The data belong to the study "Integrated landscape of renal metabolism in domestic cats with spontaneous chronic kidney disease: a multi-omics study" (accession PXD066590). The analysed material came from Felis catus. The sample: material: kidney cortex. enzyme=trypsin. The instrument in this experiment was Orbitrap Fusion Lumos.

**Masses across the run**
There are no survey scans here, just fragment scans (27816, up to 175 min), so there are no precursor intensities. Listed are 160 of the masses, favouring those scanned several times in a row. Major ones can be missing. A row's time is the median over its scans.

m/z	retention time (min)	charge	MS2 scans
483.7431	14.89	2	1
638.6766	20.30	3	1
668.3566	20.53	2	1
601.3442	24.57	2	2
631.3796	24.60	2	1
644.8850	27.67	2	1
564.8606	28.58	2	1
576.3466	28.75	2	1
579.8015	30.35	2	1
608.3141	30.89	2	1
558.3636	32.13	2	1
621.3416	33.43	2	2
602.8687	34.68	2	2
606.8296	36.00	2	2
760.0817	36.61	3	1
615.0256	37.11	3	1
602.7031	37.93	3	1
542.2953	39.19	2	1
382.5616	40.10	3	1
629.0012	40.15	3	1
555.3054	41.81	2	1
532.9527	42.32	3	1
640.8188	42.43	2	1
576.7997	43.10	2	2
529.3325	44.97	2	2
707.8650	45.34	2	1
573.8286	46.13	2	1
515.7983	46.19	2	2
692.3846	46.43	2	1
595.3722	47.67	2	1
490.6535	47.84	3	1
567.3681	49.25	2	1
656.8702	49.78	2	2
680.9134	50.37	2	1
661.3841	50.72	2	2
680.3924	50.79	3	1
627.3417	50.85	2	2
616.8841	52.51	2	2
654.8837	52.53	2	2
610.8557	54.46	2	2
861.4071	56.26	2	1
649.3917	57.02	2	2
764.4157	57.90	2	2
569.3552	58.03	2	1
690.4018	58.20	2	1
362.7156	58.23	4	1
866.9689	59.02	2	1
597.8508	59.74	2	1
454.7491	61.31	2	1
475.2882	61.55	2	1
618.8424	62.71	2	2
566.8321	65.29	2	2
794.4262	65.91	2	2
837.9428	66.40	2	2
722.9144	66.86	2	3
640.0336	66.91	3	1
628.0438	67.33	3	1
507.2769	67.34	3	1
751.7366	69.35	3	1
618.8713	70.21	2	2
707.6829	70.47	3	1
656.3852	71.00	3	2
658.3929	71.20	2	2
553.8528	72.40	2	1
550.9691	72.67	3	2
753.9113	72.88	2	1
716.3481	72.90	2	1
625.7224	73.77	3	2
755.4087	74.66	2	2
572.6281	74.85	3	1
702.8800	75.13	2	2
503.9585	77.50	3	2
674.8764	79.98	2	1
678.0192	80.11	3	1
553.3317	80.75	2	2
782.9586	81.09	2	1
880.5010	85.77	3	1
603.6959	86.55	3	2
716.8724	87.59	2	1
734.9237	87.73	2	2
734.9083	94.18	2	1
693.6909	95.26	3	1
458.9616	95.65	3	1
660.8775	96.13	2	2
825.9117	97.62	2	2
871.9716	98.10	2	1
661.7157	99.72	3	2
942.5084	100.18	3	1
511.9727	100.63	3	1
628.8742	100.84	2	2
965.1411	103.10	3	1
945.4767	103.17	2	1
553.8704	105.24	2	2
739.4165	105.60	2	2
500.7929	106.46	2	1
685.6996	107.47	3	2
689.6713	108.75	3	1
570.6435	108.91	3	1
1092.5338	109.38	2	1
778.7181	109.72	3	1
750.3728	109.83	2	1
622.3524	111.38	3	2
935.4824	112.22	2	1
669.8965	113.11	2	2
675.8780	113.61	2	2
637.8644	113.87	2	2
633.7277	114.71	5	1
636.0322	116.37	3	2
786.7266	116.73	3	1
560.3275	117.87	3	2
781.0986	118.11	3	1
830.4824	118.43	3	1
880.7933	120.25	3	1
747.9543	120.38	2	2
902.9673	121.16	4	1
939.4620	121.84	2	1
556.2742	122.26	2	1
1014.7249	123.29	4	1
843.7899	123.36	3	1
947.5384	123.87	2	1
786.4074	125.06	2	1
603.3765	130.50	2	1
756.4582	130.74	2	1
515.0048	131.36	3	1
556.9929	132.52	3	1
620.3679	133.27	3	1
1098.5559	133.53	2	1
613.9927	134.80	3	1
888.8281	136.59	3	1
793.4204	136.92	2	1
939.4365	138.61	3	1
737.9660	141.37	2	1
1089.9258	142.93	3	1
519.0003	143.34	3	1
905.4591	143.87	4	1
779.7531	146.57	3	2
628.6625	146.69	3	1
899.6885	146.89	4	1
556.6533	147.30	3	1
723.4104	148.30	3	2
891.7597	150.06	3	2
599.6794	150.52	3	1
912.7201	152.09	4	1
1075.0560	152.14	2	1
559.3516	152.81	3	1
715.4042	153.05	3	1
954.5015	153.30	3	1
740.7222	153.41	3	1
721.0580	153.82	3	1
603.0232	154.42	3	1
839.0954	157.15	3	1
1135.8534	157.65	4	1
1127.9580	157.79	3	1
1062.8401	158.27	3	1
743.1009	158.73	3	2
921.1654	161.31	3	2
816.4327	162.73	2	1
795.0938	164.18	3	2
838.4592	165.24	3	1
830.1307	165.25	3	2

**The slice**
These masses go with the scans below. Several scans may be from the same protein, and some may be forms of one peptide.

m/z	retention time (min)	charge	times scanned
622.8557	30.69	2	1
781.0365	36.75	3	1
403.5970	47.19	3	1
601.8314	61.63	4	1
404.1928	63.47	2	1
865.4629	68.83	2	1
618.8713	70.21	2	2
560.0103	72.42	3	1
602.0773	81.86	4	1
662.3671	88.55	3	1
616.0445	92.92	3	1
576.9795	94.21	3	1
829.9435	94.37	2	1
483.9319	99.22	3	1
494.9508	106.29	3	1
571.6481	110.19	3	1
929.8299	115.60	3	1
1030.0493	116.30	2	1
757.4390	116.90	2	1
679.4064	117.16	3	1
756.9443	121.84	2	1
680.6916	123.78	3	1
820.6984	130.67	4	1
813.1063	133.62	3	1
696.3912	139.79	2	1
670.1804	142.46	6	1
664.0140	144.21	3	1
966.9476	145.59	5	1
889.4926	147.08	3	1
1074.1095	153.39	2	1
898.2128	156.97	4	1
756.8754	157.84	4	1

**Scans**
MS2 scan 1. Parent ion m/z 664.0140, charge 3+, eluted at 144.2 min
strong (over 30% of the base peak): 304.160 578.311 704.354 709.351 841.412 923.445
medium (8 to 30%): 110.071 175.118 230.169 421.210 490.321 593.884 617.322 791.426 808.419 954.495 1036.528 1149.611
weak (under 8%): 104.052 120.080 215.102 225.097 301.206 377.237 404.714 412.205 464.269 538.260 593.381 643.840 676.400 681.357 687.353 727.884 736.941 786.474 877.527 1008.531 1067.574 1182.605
Ranked matches:
1) [+229.1629]-AYNMVDIIHSVVDER (secure)
From: Propionyl-CoA carboxylase beta chain, mitochondrial (PCCB, A0ABI7ZI80)
Peaks accounted for: 104.052: M immonium; 110.071: H immonium; 175.118: y1+; 215.102: int. VD; 225.097: int. HS; 230.169: whole tag; 301.206: b1+; 304.160: y2+; 412.205: y7-H2O++; 421.210: y7++; 464.269: b2+; 578.311: b3+; 617.322: y5+; 643.840: b9++; 681.357: a4+; 687.353: b10++; 704.354: y6+; 709.351: b4+; 727.884: b11-H2O++; 808.419: b5+; 841.412: y7+; 923.445: b6+; 954.495: y8+; 1008.531: a7+; 1036.528: b7+; 1067.574: y9+; 1149.611: b8+; 1182.605: y10+

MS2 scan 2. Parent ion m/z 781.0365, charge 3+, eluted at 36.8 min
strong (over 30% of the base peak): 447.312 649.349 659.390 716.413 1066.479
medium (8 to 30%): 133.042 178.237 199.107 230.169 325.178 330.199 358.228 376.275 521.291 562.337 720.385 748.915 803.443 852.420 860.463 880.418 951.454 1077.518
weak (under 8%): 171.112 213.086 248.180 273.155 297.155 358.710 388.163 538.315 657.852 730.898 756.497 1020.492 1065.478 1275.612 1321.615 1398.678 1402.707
Ranked matches:
1) [+229.1629]-QYQAC[+57.0215]ADPTGC[+57.0215]GSGPDAK[+229.1629] (secure)
From: Dipeptidyl peptidase 7 (DPP7, A0ABI7YSY0)
Peaks accounted for: 133.042: C(cam) immonium; 171.112: int. PT-CO; 199.107: int. PT; 213.086: int. DP; 230.169: whole tag; 330.199: y4++; 358.228: b1+; 358.710: y5++; 376.275: y1+; 447.312: y2+; 521.291: b2+; 562.337: y3+; 649.349: b3+; 659.390: y4+; 716.413: y5+; 720.385: b4+; 803.443: y6+; 852.420: a5+; 860.463: y7+; 880.418: b5+; 951.454: b6+; 1020.492: y8+; 1066.479: b7+; 1077.518: y9+; 1275.612: y11+

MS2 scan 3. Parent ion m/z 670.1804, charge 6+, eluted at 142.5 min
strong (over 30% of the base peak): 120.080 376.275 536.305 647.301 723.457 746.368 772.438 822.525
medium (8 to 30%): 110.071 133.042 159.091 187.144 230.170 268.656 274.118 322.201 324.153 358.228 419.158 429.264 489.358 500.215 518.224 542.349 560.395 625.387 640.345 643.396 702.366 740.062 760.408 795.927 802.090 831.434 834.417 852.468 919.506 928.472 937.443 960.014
Ranked matches:
1) [+229.1629]-QALTEFNTTIQEIVVTHWHHDHTGGIGDIC[+57.0215]K[+229.1629] (probable)
From: Endoribonuclease LACTB2 (LACTB2, A0ABI7W6Y1)
Peaks accounted for: 110.071: H immonium; 120.080: F immonium; 133.042: C(cam) immonium; 159.091: W immonium; 230.170: whole tag; 268.656: y2++; 358.228: b1+; 376.275: y1+; 429.264: b2+; 536.305: y2+; 542.349: b3+; 625.387: b4-H2O+; 643.396: b4+; 772.438: b5+; 919.506: b6+

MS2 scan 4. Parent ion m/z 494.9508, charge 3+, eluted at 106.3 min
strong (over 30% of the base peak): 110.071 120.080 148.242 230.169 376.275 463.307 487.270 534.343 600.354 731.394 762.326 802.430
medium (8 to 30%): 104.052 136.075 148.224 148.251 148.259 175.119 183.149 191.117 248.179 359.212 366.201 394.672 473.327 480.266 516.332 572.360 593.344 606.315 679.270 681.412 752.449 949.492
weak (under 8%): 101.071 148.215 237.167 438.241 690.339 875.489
Ranked matches:
1) [+229.1629]-EQIMAFASK[+229.1629] (secure)
From: Ubiquinone biosynthesis monooxygenase COQ6, mitochondrial (COQ6, A0ABI8A7L1)
Peaks accounted for: 101.071: Q immonium; 104.052: M immonium; 120.080: F immonium; 230.169: whole tag; 359.212: b1+; 376.275: y1+; 463.307: y2+; 487.270: b2+; 516.332: y3-H2O+; 534.343: y3+; 572.360: a3+; 600.354: b3+; 681.412: y4+; 731.394: b4+; 752.449: y5+; 802.430: b5+; 949.492: b6+

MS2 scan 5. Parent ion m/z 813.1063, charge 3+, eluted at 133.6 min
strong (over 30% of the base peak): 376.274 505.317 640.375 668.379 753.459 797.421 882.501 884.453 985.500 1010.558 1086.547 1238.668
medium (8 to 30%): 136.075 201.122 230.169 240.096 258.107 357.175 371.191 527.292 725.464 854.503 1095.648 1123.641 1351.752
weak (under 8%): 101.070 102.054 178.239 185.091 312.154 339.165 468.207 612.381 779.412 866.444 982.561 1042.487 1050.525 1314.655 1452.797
Ranked matches:
1) RIQEIIEQLDITTSEYEK[+229.1629] (secure)
From: 60 kDa heat shock protein, mitochondrial (A0ABI7YC12)
Peaks accounted for: 101.070: Q immonium; 102.054: E immonium; 136.075: Y immonium; 230.169: whole tag; 240.096: int. QE-H2O; 258.107: int. QE; 357.175: int. QLD; 371.191: int. IQE; 376.274: y1+; 505.317: y2+; 527.292: b4+; 612.381: a5+; 640.375: b5+; 668.379: y3+; 725.464: a6+; 753.459: b6+; 779.412: y4-H2O+; 797.421: y4+; 854.503: a7+; 866.444: y5-H2O+; 882.501: b7+; 884.453: y5+; 982.561: a8+; 985.500: y6+; 1010.558: b8+; 1086.547: y7+; 1095.648: a9+; 1123.641: b9+; 1238.668: b10+; 1314.655: y9+; 1351.752: b11+; 1452.797: b12+

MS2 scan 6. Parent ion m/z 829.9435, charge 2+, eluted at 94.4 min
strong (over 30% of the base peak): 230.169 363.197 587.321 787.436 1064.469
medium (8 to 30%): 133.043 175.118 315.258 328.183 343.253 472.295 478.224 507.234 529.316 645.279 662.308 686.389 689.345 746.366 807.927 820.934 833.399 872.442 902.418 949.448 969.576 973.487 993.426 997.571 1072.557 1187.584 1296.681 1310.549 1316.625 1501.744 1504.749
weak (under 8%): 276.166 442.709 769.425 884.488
Ranked matches:
1) [+229.1629]-IEDVTPIPSDSTR (secure)
From: Ribosomal protein S14 (RPS14, A0ABI7YH48)
Peaks accounted for: 175.118: y1+; 230.169: whole tag; 276.166: y2+; 315.258: a1+; 343.253: b1+; 363.197: y3+; 472.295: b2+; 478.224: y4+; 587.321: b3+; 645.279: y6-NH3+; 662.308: y6+; 686.389: b4+; 769.425: b5-H2O+; 787.436: b5+; 820.934: precursor-H2O++; 872.442: y8+; 884.488: b6+; 969.576: a7+; 973.487: y9+; 997.571: b7+; 1072.557: y10+; 1187.584: y11+; 1296.681: b10+; 1316.625: y12+

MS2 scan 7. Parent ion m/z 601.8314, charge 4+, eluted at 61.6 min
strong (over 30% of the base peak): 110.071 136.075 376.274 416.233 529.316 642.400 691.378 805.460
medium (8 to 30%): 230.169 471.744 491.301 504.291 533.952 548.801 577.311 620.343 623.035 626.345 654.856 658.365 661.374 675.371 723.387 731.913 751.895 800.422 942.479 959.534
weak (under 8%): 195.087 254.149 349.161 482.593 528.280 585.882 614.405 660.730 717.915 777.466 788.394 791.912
Ranked matches:
1) [+229.1629]-ADIIYPGHGPVIHNAEDK[+229.1629] (secure)
From: Endoribonuclease LACTB2 (LACTB2, A0ABI7W6Y1)
Peaks accounted for: 110.071: H immonium; 136.075: Y immonium; 195.087: int. GH; 230.169: whole tag; 254.149: int. GPV; 349.161: int. PGHG; 376.274: y1+; 416.233: b2+; 471.744: y6++; 482.593: y11+++; 491.301: y2+; 528.280: y7++; 529.316: b3+; 533.952: y13+++; 548.801: b8++; 577.311: b9++; 614.405: a4+; 620.343: y3+; 626.345: y9++; 642.400: b4+; 654.856: y10++; 675.371: b11++; 691.378: y4+; 723.387: y11++; 731.913: b12++; 751.895: y12++; 777.466: a5+; 788.394: y5-NH3+; 791.912: y13-NH3++; 800.422: y13++; 805.460: b5+; 942.479: y6+; 959.534: b7+

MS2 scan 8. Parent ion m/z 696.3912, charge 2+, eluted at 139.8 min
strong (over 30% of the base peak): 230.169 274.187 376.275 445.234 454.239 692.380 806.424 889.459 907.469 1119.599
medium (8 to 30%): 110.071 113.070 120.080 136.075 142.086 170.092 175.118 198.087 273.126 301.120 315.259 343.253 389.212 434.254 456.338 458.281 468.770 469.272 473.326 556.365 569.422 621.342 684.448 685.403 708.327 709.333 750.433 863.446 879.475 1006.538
Ranked matches:
1) [+229.1629]-LLLN[+0.9840]GFDDVR (secure)
From: Ankyrin repeat and sterile alpha motif domain containing 1A (ANKS1A, A0ABI8A7W1)
Peaks accounted for: 120.080: F immonium; 175.118: y1+; 230.169: whole tag; 274.187: y2+; 315.259: a1+; 343.253: b1+; 389.212: y3+; 456.338: b2+; 569.422: b3+; 684.448: b4+; 708.327: y6+

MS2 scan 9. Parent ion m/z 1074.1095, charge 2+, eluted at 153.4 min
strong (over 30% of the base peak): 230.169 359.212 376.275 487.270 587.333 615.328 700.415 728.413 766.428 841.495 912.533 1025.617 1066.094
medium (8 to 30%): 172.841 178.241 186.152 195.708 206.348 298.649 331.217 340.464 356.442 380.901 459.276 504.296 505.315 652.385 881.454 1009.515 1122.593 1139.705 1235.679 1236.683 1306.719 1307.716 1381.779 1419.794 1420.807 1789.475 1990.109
Ranked matches:
1) [+229.1629]-EQQILALLQDNFEK[+229.1629] (secure)
From: Endoribonuclease LACTB2 (LACTB2, A0ABI7W6Y1)
Peaks accounted for: 230.169: whole tag; 331.217: a1+; 359.212: b1+; 376.275: y1+; 459.276: a2+; 487.270: b2+; 505.315: y2+; 587.333: a3+; 615.328: b3+; 652.385: y3+; 700.415: a4+; 728.413: b4+; 766.428: y4+; 841.495: b5+; 881.454: y5+; 912.533: b6+; 1009.515: y6+; 1025.617: b7+; 1122.593: y7+; 1235.679: y8+; 1306.719: y9+; 1307.716: y9+ isotope; 1381.779: b10+; 1419.794: y10+

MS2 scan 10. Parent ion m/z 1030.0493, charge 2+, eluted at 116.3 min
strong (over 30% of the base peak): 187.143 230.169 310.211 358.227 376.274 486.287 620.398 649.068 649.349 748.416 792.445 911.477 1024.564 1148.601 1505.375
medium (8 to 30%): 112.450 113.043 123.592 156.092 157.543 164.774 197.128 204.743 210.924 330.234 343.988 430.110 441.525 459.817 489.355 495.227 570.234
Ranked matches:
1) [+229.1629]-QQYVYLQDGDMIK[+229.1629] (secure)
From: Endoribonuclease LACTB2 (LACTB2, A0ABI7W6Y1)
Peaks accounted for: 230.169: whole tag; 330.234: a1+; 358.227: b1+; 376.274: y1+; 486.287: b2+; 489.355: y2+; 620.398: y3+; 649.349: b3+; 748.416: b4+; 792.445: y5+; 911.477: b5+; 1024.564: b6+; 1148.601: y8+

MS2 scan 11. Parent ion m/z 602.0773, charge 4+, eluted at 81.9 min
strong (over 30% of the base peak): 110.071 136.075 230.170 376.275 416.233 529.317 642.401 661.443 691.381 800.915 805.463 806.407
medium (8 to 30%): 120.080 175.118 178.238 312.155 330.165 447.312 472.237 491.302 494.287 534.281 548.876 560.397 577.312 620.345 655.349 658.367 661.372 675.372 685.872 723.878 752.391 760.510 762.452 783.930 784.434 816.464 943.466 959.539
Compared with scan 7, the neutral mass is about 0.98 Da heavier. Recurring here: that scan's b5+, b7+, b9++, b11++, y1+, y2+, y3+ and y4+. Shifted by that mass, divided by the ion's charge: scan 7's y6+ to 943.466, y6++ to 472.237, y10++ to 655.349, y11++ to 723.878, y12++ to 752.391.
Ranked matches:
1) [+229.1629]-ADIIYPGHGPVIHN[+0.9840]AEDK[+229.1629] (secure)
From: Endoribonuclease LACTB2 (LACTB2, A0ABI7W6Y1)
Peaks accounted for: 110.071: H immonium; 136.075: Y immonium; 230.170: whole tag; 376.275: y1+; 416.233: b2+; 472.237: y6++; 491.302: y2+; 529.317: b3+; 534.281: y13+++; 577.312: b9++; 620.345: y3+; 642.401: b4+; 655.349: y10++; 675.372: b11++; 691.381: y4+; 723.878: y11++; 752.391: y12++; 800.915: y13++; 805.463: b5+; 806.407: y5+; 943.466: y6+; 959.539: b7+

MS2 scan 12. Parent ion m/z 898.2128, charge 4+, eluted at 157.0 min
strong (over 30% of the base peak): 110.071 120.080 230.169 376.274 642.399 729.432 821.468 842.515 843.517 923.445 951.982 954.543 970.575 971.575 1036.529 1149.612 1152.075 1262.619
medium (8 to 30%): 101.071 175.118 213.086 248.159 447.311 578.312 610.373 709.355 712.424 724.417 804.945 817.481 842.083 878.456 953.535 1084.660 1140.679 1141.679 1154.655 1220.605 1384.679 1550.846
Ranked matches:
1) [+229.1629]-AYNMVDIIHSVVDEREFFEIMPNYAK[+229.1629] isolated at M+1 (secure)
From: Propionyl-CoA carboxylase beta chain, mitochondrial (PCCB, A0ABI7ZI80)
Peaks accounted for: 110.071: H immonium; 120.080: F immonium; 230.169: whole tag; 376.274: y1+; 447.311: y2+; 578.312: b3+; 610.373: y3+; 709.355: b4+; 724.417: y4+; 821.468: y5+; 842.083: b19+++; 878.456: y12-H2O++; 923.445: b6+; 951.982: y13++; 1036.529: b7+; 1149.612: b8+; 1152.075: y17++; 1220.605: y18++; 1262.619: b19++; 1384.679: b21++

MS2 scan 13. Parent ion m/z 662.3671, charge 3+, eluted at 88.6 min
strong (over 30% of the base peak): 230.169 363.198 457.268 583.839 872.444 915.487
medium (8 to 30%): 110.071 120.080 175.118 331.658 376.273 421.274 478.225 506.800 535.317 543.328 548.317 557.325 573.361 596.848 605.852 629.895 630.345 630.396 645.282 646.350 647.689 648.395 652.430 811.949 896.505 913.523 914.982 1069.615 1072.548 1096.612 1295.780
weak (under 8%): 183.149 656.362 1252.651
Relative to scan 6, this peptide measures about 326.21 Da heavier. The peaks in common include that scan's y1+, y3+, y4+ and y8+. Shifted by that mass: scan 6's b3+ to 913.523 (b6+ here).
Ranked matches:
1) [+229.1629]-IGRIEDVTPIPSDSTR (secure)
From: Ribosomal protein S14 (RPS14, A0ABI7YH48)
Peaks accounted for: 175.118: y1+; 230.169: whole tag; 331.658: y6++; 363.198: y3+; 457.268: b6++; 478.225: y4+; 506.800: b7++; 548.317: b8-H2O++; 557.325: b8++; 596.848: b9-H2O++; 605.852: b9++; 645.282: y6-NH3+; 652.430: b4-NH3+; 656.362: precursor-H2O+++; 811.949: b13++; 872.444: y8+; 896.505: b6-NH3+; 913.523: b6+; 1096.612: b8-NH3+

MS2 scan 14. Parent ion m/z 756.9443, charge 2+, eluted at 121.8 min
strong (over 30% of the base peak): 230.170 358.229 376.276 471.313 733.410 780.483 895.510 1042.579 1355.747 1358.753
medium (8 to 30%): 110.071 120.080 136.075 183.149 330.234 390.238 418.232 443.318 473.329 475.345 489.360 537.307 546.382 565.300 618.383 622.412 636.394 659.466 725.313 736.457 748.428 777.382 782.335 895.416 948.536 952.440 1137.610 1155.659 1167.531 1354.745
Ranked matches:
1) [+229.1629]-QIFN[+0.9840]GTFVK[+229.1629] (secure)
From: Large ribosomal subunit protein uL30 (RPL7, A0ABI7W764)
Peaks accounted for: 120.080: F immonium; 230.170: whole tag; 330.234: a1+; 358.229: b1+; 376.276: y1+; 443.318: a2+; 471.313: b2+; 475.345: y2+; 618.383: b3+; 622.412: y3+; 733.410: b4+; 748.428: precursor-NH3++; 780.483: y5+; 895.510: y6+; 1042.579: y7+; 1137.610: b8+; 1155.659: y8+

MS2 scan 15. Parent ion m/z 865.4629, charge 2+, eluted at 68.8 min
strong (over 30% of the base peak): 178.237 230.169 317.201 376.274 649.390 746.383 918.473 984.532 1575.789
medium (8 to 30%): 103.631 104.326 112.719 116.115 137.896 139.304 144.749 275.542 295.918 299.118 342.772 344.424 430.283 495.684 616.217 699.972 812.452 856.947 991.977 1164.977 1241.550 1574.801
Ranked matches:
1) [+229.1629]-SISNDTAYC[+57.0215]IK[+229.1629] (secure)
From: Endoribonuclease LACTB2 (LACTB2, A0ABI7W6Y1)
Peaks accounted for: 230.169: whole tag; 317.201: b1+; 376.274: y1+; 430.283: b2+; 649.390: y3+; 746.383: b5+; 812.452: y4+; 856.947: precursor-NH3++; 918.473: b7+; 984.532: y6+; 1241.550: b9+

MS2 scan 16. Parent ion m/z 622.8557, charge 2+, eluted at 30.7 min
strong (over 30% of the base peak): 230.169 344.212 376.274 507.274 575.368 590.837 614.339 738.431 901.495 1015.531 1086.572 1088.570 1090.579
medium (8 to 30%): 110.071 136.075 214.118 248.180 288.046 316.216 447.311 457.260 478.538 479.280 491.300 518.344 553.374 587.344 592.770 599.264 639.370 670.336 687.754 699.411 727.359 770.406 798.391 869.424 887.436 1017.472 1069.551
Ranked matches:
1) [+229.1629]-NYYGAAK[+229.1629] (secure)
From: Dihydropyrimidine dehydrogenase [NADP(+)] (DPYD, A0ABI7YEE6)
Peaks accounted for: 136.075: Y immonium; 230.169: whole tag; 316.216: a1+; 344.212: b1+; 376.274: y1+; 447.311: y2+; 479.280: a2+; 507.274: b2+; 518.344: y3+; 575.368: y4+; 614.339: precursor-NH3++; 670.336: b3+; 727.359: b4+; 738.431: y5+; 798.391: b5+; 869.424: b6+; 901.495: y6+

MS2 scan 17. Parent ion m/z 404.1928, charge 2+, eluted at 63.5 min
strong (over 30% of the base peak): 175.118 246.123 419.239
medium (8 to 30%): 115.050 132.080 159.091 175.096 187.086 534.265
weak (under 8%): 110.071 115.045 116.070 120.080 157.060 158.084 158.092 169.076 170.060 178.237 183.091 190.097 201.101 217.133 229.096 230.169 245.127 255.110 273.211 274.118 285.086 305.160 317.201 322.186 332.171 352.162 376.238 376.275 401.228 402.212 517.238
Ranked matches: no confident match

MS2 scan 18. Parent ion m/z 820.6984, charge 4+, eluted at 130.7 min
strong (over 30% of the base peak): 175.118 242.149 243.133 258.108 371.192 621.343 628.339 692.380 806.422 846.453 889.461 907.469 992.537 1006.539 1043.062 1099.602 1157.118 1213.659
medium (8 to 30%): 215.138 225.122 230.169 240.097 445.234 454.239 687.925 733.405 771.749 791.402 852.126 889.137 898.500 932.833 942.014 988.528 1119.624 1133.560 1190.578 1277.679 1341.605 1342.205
Ranked matches:
1) IQEIIEQLDITTSEYEK[+229.1629]EK[+229.1629]LNER (secure)
From: 60 kDa heat shock protein, mitochondrial (A0ABI7YC12)
Peaks accounted for: 175.118: y1+; 215.138: int. IT; 225.122: b2-NH3+; 230.169: whole tag; 240.097: int. QE-H2O; 242.149: b2+; 243.133: int. EI; 258.108: int. QE; 371.192: b3+; 628.339: y11+++; 687.925: y7++; 733.405: y14+++; 771.749: y15+++; 852.126: y17+++; 898.500: y10++; 932.833: y19+++; 942.014: y11++; 992.537: y12++; 1043.062: y13++; 1099.602: y14++; 1157.118: y15++; 1213.659: y16++; 1277.679: y17++; 1342.205: y18++

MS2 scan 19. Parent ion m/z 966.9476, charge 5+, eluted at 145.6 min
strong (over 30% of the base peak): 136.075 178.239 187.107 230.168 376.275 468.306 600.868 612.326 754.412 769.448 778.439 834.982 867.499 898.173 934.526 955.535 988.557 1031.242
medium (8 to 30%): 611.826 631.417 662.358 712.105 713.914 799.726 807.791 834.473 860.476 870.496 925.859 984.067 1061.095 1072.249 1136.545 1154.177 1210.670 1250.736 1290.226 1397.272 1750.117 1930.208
Ranked matches:
1) [+229.1629]-QSK[+229.1629]PVTTPEEIAQVATISAN[+0.9840]GDK[+229.1629]EIGNIISDAMK[+229.1629]K[+229.1629] (favoured)
2) [+229.1629]-QSK[+229.1629]PVTTPEEIAQVATISANGDK[+229.1629]EIGN[+0.9840]IISDAMK[+229.1629]K[+229.1629] (outside chance)
From: 60 kDa heat shock protein, mitochondrial (A0ABI7YC12)
Peaks accounted for, assuming the first: 230.168: whole tag; 376.275: y1+; 468.306: y4++; 600.868: b7++; 712.105: y13+++; 713.914: b9++; 769.448: y15+++; 778.439: b10++; 807.791: y16+++; 834.982: b11++; 860.476: y18+++; 870.496: b12++; 898.173: y19+++; 934.526: b13++; 955.535: y21+++; 984.067: b14++; 988.557: y22+++; 1031.242: y23+++; 1061.095: b16-H2O++; 1250.736: y7+; 1290.226: y18++; 1397.272: y20++

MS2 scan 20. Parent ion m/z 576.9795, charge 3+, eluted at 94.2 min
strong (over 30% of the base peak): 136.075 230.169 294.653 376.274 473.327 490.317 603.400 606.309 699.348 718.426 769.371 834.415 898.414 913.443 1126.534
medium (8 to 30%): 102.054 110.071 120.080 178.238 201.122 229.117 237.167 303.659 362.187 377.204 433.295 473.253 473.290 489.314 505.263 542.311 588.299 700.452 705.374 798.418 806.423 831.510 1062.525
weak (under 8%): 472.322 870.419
Ranked matches:
1) [+229.1629]-M[+15.9949]QTYEIDLNK[+229.1629] (secure)
From: Succinate dehydrogenase [ubiquinone] iron-sulfur subunit, mitochondrial (SDHB, A0ABI7ZAK4)
Peaks accounted for: 102.054: E immonium; 136.075: Y immonium; 201.122: int. ID-CO; 229.117: int. ID; 230.169: whole tag; 376.274: y1+; 377.204: b1+; 473.290: y2-NH3+; 490.317: y2+; 505.263: b2+; 542.311: b3-CH4SO+; 588.299: b3-H2O+; 603.400: y3+; 606.309: b3+; 705.374: b4-CH4SO+; 718.426: y4+; 769.371: b4+; 831.510: y5+; 834.415: b5-CH4SO+; 870.419: a5+; 898.414: b5+; 1062.525: b7-CH4SO+; 1126.534: b7+

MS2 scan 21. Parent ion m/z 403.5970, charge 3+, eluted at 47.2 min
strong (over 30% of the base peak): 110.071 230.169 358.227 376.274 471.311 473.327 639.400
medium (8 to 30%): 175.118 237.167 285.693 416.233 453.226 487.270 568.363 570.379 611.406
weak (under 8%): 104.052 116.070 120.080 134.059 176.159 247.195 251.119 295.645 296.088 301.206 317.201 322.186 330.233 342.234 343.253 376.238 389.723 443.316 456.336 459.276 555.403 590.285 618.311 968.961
Ranked matches:
1) [+229.1629]-IQAPPPK[+229.1629] (probable)
From: BAT2 N-terminal domain-containing protein (PRRC2A, A0ABI7ZDB4)
Peaks accounted for: 230.169: whole tag; 237.167: y2++; 285.693: y3++; 343.253: b1+; 376.274: y1+; 443.316: a2+; 471.311: b2+; 473.327: y2+; 570.379: y3+; 611.406: a4+; 639.400: b4+

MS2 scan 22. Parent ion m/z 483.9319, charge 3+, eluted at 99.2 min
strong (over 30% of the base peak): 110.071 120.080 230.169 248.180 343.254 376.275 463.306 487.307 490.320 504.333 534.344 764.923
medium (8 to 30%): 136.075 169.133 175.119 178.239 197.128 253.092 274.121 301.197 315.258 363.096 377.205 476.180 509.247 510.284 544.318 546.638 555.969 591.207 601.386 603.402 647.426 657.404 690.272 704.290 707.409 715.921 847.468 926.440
Ranked matches:
1) IC[+57.0215]SDLDVLASK[+229.1629] (secure)
From: Propionyl-CoA carboxylase beta chain, mitochondrial (PCCB, A0ABI7ZI80)
Peaks accounted for: 230.169: whole tag; 274.121: b2+; 363.096: int. C[+57.0215]SD; 376.275: y1+; 463.306: y2+; 476.180: b4+; 534.344: y3+; 647.426: y4+; 704.290: b6+

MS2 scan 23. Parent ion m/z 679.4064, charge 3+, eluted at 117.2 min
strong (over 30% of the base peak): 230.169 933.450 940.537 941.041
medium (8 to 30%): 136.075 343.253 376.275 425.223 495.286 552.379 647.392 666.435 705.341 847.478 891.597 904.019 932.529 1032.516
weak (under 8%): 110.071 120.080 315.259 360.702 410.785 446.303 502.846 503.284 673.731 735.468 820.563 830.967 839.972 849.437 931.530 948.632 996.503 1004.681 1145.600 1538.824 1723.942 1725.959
Ranked matches:
1) [+229.1629]-IC[+57.0215]SDLDVLASK[+229.1629]K[+229.1629] (secure)
From: Propionyl-CoA carboxylase beta chain, mitochondrial (PCCB, A0ABI7ZI80)
Peaks accounted for: 230.169: whole tag; 315.259: a1+; 343.253: b1+; 376.275: y1+; 410.785: y3++; 446.303: y4++; 502.846: y5++; 503.284: b2+; 552.379: y6++; 666.435: y8++; 673.731: precursor-NH3+++; 705.341: b4+; 820.563: y3+; 830.967: b11++; 847.478: y11++; 891.597: y4+; 933.450: b6+; 1004.681: y5+; 1032.516: b7+; 1145.600: b8+

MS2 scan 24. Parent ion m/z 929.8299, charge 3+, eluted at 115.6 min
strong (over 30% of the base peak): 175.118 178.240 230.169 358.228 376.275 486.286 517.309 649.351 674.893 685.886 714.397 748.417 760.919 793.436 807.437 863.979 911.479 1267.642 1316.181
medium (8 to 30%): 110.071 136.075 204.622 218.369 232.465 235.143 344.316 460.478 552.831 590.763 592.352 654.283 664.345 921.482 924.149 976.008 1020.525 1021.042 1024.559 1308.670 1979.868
Compared with scan 10, this peptide measures about 728.38 Da heavier. Shared peaks include that scan's b1+, b2+, b3+, b4+, b5+ and b6+.
Ranked matches:
1) [+229.1629]-QQYVYLQDGDMIK[+229.1629]TEGATLR (secure)
From: Endoribonuclease LACTB2 (LACTB2, A0ABI7W6Y1)
Peaks accounted for: 136.075: Y immonium; 175.118: y1+; 230.169: whole tag; 358.228: b1+; 486.286: b2+; 517.309: y5+; 552.831: y8++; 649.351: b3+; 674.893: y10++; 748.417: b4+; 760.919: y12++; 911.479: b5+; 924.149: precursor-NH3+++; 1020.525: y16++; 1021.042: b13++; 1024.559: b6+; 1267.642: b8+

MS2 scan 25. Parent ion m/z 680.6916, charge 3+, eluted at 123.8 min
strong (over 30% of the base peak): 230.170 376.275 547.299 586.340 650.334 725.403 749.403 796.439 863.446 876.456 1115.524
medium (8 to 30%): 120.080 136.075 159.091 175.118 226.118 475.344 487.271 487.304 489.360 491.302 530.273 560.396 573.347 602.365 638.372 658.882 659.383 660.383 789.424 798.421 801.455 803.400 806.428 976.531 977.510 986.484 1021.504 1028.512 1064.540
Ranked matches:
1) [+229.1629]-QEYVGGLSTSEIPQFR (secure)
From: Dihydropyrimidine dehydrogenase [NADP(+)] (DPYD, A0ABI7YEE6)
Peaks accounted for: 120.080: F immonium; 136.075: Y immonium; 175.118: y1+; 226.118: int. PQ; 230.170: whole tag; 487.271: b2+; 530.273: y4-NH3+; 547.299: y4+; 650.334: b3+; 660.383: y5+; 749.403: b4+; 789.424: y6+; 806.428: b5+; 863.446: b6+; 876.456: y7+; 976.531: b7+; 977.510: y8+; 1064.540: y9+

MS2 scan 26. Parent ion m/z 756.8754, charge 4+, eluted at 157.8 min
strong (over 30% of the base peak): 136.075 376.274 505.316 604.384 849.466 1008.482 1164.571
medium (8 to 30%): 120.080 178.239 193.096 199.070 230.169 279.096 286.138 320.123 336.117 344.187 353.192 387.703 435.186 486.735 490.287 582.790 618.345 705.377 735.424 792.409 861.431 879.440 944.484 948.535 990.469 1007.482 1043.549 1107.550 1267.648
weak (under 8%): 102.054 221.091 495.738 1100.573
Ranked matches:
1) [+229.1629]-IM[+15.9949]QSSSEVGYDAMLGDFVNMVEK[+229.1629] (secure)
From: 60 kDa heat shock protein, mitochondrial (A0ABI7YC12)
Peaks accounted for: 102.054: E immonium; 120.080: F immonium; 136.075: Y immonium; 193.096: int. GY-CO; 221.091: int. GY; 230.169: whole tag; 279.096: int. YD; 286.138: int. EVG; 320.123: int. GDF; 336.117: int. GYD; 376.274: y1+; 435.186: int. VGYD; 490.287: b2+; 505.316: y2+; 604.384: y3+; 618.345: b3+; 705.377: b4+; 735.424: y4+; 792.409: b5+; 849.466: y5+; 861.431: b6-H2O+; 879.440: b6+; 944.484: b7-CH4SO+; 948.535: y6+; 990.469: b7-H2O+; 1008.482: b7+; 1043.549: b8-CH4SO+; 1100.573: b9-CH4SO+; 1107.550: b8+; 1164.571: b9+; 1267.648: y9+

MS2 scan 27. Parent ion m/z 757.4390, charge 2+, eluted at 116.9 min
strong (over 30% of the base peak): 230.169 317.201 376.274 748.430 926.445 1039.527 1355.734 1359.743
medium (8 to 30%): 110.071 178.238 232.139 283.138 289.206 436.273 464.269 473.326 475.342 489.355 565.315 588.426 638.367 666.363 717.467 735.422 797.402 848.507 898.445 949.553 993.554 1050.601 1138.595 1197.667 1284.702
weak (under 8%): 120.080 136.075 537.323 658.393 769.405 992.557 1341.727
Ranked matches:
1) [+229.1629]-SFTTMELVK[+229.1629] (secure)
From: Endoribonuclease LACTB2 (LACTB2, A0ABI7W6Y1)
Peaks accounted for: 120.080: F immonium; 230.169: whole tag; 289.206: a1+; 317.201: b1+; 376.274: y1+; 436.273: a2+; 464.269: b2+; 475.342: y2+; 537.323: a3+; 565.315: b3+; 588.426: y3+; 638.367: a4+; 666.363: b4+; 717.467: y4+; 748.430: precursor-H2O++; 769.405: a5+; 797.402: b5+; 848.507: y5+; 898.445: a6+; 926.445: b6+; 949.553: y6+; 1039.527: b7+; 1050.601: y7+; 1138.595: b8+; 1197.667: y8+

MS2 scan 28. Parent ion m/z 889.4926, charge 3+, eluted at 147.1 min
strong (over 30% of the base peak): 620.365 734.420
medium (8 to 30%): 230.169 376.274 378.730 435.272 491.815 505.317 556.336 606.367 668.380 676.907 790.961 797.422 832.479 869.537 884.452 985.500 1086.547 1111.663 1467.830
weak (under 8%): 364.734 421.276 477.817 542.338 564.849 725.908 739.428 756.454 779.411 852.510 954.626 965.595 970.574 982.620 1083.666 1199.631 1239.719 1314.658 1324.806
Against scan 5, the neutral mass is about 229.16 Da heavier. Shared peaks include scan 5's y1+, y2+, y3+, y4+, y5+, y6+, y7+ and y9+. Moved by the same mass: that scan's b4+ to 756.454, b5+ to 869.537, b6+ to 982.620, b7+ to 1111.663, b8+ to 1239.719.
Ranked matches:
1) [+229.1629]-RIQEIIEQLDITTSEYEK[+229.1629] (secure)
From: 60 kDa heat shock protein, mitochondrial (A0ABI7YC12)
Peaks accounted for: 230.169: whole tag; 376.274: y1+; 378.730: b4++; 435.272: b5++; 491.815: b6++; 505.317: y2+; 556.336: b7++; 620.365: b8++; 668.380: y3+; 676.907: b9++; 725.908: b10-NH3++; 734.420: b10++; 739.428: b4-NH3+; 756.454: b4+; 779.411: y4-H2O+; 790.961: b11++; 797.422: y4+; 832.479: b12-H2O++; 852.510: b5-NH3+; 869.537: b5+; 884.452: y5+; 954.626: a6+; 965.595: b6-NH3+; 982.620: b6+; 985.500: y6+; 1083.666: a7+; 1086.547: y7+; 1111.663: b7+; 1199.631: y8+; 1239.719: b8+; 1314.658: y9+; 1467.830: b10+

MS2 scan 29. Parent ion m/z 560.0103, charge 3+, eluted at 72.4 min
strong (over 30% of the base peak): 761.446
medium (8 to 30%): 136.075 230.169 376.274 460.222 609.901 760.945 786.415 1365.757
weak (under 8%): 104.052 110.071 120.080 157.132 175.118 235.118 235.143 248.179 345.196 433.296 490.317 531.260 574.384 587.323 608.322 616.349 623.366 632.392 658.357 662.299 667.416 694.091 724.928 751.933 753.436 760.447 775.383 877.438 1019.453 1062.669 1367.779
Ranked matches:
1) [+229.1629]-DDAMLLK[+229.1629]GK[+229.1629] (secure)
From: 60 kDa heat shock protein, mitochondrial (A0ABI7YC12)
Peaks accounted for: 104.052: M immonium; 230.169: whole tag; 345.196: b1+; 376.274: y1+; 433.296: y2+; 460.222: b2+; 531.260: b3+; 574.384: y6++; 609.901: y7++; 623.366: b7++; 662.299: b4+; 667.416: y8++; 775.383: b5+

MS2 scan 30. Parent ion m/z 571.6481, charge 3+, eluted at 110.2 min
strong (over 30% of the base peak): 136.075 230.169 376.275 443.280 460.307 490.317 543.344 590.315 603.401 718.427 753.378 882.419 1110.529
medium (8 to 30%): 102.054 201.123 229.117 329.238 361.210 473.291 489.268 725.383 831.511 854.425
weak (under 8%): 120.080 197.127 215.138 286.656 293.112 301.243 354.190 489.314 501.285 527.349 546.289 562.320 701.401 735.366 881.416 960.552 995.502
Against scan 20, this peptide measures about 15.99 Da lighter. Shared peaks include that scan's y1+, y2+, y3+, y4+ and y5+. Shifted by that mass: that scan's b1+ to 361.210, b2+ to 489.268, b3+ to 590.315, b4+ to 753.378, b5+ to 882.419.
Ranked matches:
1) [+229.1629]-MQTYEIDLNK[+229.1629] (secure)
From: Succinate dehydrogenase [ubiquinone] iron-sulfur subunit, mitochondrial (SDHB, A0ABI7ZAK4)
Peaks accounted for: 102.054: E immonium; 136.075: Y immonium; 201.123: int. ID-CO; 229.117: int. ID; 230.169: whole tag; 293.112: int. YE; 361.210: b1+; 376.275: y1+; 473.291: y2-NH3+; 489.268: b2+; 490.317: y2+; 590.315: b3+; 603.401: y3+; 701.401: y4-NH3+; 718.427: y4+; 725.383: a4+; 735.366: b4-H2O+; 753.378: b4+; 831.511: y5+; 854.425: a5+; 882.419: b5+; 960.552: y6+; 995.502: b6+; 1110.529: b7+

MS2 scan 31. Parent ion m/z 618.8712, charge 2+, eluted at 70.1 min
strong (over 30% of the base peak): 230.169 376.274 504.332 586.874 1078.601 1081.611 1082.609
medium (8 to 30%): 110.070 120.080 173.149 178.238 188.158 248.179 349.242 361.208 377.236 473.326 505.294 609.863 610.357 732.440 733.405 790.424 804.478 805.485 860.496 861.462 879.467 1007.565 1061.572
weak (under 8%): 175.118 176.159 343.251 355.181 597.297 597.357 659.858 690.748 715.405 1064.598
Ranked matches:
1) [+229.1629]-FQDLGAK[+229.1629] (secure)
From: Septin-type G domain-containing protein (SEPTIN9, A0ABI8A2E8)
Peaks accounted for: 120.080: F immonium; 230.169: whole tag; 349.242: a1+; 376.274: y1+; 377.236: b1+; 504.332: y3+; 505.294: b2+; 609.863: precursor-H2O++; 610.357: precursor-NH3++; 732.440: y5+; 733.405: b4+; 790.424: b5+; 860.496: y6+; 861.462: b6+

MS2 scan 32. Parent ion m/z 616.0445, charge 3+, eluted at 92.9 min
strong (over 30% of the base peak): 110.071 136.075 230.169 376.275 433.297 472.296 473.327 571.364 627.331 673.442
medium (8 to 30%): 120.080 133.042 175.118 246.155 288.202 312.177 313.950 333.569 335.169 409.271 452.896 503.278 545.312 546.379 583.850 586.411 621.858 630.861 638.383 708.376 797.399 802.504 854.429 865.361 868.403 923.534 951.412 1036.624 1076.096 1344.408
Ranked matches:
1) [+229.1629]-ELVPPGTLHSLPK[+229.1629] (secure)
From: Rho guanine nucleotide exchange factor 1 (ARHGEF1, A0ABI7ZHQ3)
Peaks accounted for: 110.071: H immonium; 230.169: whole tag; 376.275: y1+; 472.296: b2+; 473.327: y2+; 571.364: b3+; 586.411: y3+; 621.858: b10-H2O++; 630.861: b10++; 638.383: y10++; 673.442: y4+; 923.534: b7+; 1036.624: b8+
Another precursor seems to contribute: [+229.1629]-DLSYC[+57.0215]LSGMYDHR (3+, m/z 615.95): 175.118: y1+; 312.177: y2+; 545.312: b3+; 708.376: b4+; 865.361: y7+; 868.403: b5+

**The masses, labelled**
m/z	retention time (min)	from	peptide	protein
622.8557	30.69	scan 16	[+229.1629]-NYYGAAK[+229.1629]	DPYD
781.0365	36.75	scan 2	[+229.1629]-QYQAC[+57.0215]ADPTGC[+57.0215]GSGPDAK[+229.1629]	DPP7
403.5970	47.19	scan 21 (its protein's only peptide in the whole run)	[+229.1629]-IQAPPPK[+229.1629]	PRRC2A (rests on one peptide)
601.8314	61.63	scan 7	[+229.1629]-ADIIYPGHGPVIHNAEDK[+229.1629]	LACTB2
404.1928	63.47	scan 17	unknown	-
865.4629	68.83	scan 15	[+229.1629]-SISNDTAYC[+57.0215]IK[+229.1629]	LACTB2
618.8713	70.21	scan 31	[+229.1629]-FQDLGAK[+229.1629]	SEPTIN9
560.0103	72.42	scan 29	[+229.1629]-DDAMLLK[+229.1629]GK[+229.1629]	60 kDa heat shock protein, mitochondrial (A0ABI7YC12)
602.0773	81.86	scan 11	[+229.1629]-ADIIYPGHGPVIHN[+0.9840]AEDK[+229.1629]	LACTB2
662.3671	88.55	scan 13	[+229.1629]-IGRIEDVTPIPSDSTR	RPS14
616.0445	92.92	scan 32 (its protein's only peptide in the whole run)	[+229.1629]-ELVPPGTLHSLPK[+229.1629]	ARHGEF1 (rests on one peptide)
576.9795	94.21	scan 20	[+229.1629]-M[+15.9949]QTYEIDLNK[+229.1629]	SDHB
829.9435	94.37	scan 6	[+229.1629]-IEDVTPIPSDSTR	RPS14
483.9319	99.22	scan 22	IC[+57.0215]SDLDVLASK[+229.1629]	PCCB
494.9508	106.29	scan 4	[+229.1629]-EQIMAFASK[+229.1629]	COQ6
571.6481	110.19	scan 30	[+229.1629]-MQTYEIDLNK[+229.1629]	SDHB
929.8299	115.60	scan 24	[+229.1629]-QQYVYLQDGDMIK[+229.1629]TEGATLR	LACTB2
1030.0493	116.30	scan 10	[+229.1629]-QQYVYLQDGDMIK[+229.1629]	LACTB2
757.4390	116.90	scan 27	[+229.1629]-SFTTMELVK[+229.1629]	LACTB2
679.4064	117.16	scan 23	[+229.1629]-IC[+57.0215]SDLDVLASK[+229.1629]K[+229.1629]	PCCB
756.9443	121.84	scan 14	[+229.1629]-QIFN[+0.9840]GTFVK[+229.1629]	RPL7
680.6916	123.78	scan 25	[+229.1629]-QEYVGGLSTSEIPQFR	DPYD
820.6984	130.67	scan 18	IQEIIEQLDITTSEYEK[+229.1629]EK[+229.1629]LNER	60 kDa heat shock protein, mitochondrial (A0ABI7YC12)
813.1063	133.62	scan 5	RIQEIIEQLDITTSEYEK[+229.1629]	60 kDa heat shock protein, mitochondrial (A0ABI7YC12)
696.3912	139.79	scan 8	[+229.1629]-LLLN[+0.9840]GFDDVR	ANKS1A
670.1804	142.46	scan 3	[+229.1629]-QALTEFNTTIQEIVVTHWHHDHTGGIGDIC[+57.0215]K[+229.1629]	LACTB2
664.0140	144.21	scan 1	[+229.1629]-AYNMVDIIHSVVDER	PCCB
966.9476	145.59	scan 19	[+229.1629]-QSK[+229.1629]PVTTPEEIAQVATISAN[+0.9840]GDK[+229.1629]EIGNIISDAMK[+229.1629]K[+229.1629] (site uncertain)	60 kDa heat shock protein, mitochondrial (A0ABI7YC12)
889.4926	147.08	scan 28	[+229.1629]-RIQEIIEQLDITTSEYEK[+229.1629]	60 kDa heat shock protein, mitochondrial (A0ABI7YC12)
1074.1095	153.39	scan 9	[+229.1629]-EQQILALLQDNFEK[+229.1629]	LACTB2
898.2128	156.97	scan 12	[+229.1629]-AYNMVDIIHSVVDEREFFEIMPNYAK[+229.1629] isolated at M+1	PCCB
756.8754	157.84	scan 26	[+229.1629]-IM[+15.9949]QSSSEVGYDAMLGDFVNMVEK[+229.1629]	60 kDa heat shock protein, mitochondrial (A0ABI7YC12)

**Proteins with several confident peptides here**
- Scans 1, 12, 22 and 23: 4 peptides of Propionyl-CoA carboxylase beta chain, mitochondrial (PCCB, A0ABI7ZI80). These scans cover residues 313-338 and 515-526 of its 539 residues.
- Scans 3, 7, 9, 10, 11, 15, 24 and 27: 7 peptides of Endoribonuclease LACTB2 (LACTB2, A0ABI7W6Y1). These scans cover residues 61-102, 119-138, 192-209 and 221-243 of its 288 residues.
- Scans 5, 18, 19, 26, 28 and 29: 5 peptides of 60 kDa heat shock protein, mitochondrial (A0ABI7YC12). These scans cover residues 158-192, 343-351, 360-383 and 484-506 of its 563 residues.
- Scans 6 and 13: 2 peptides of Ribosomal protein S14 (RPS14, A0ABI7YH48). These scans cover residues 138-153 of its 163 residues.
- Scans 16 and 25: 2 peptides of Dihydropyrimidine dehydrogenase [NADP(+)] (DPYD, A0ABI7YEE6). These scans cover residues 108-114 and 220-235 of its 1045 residues.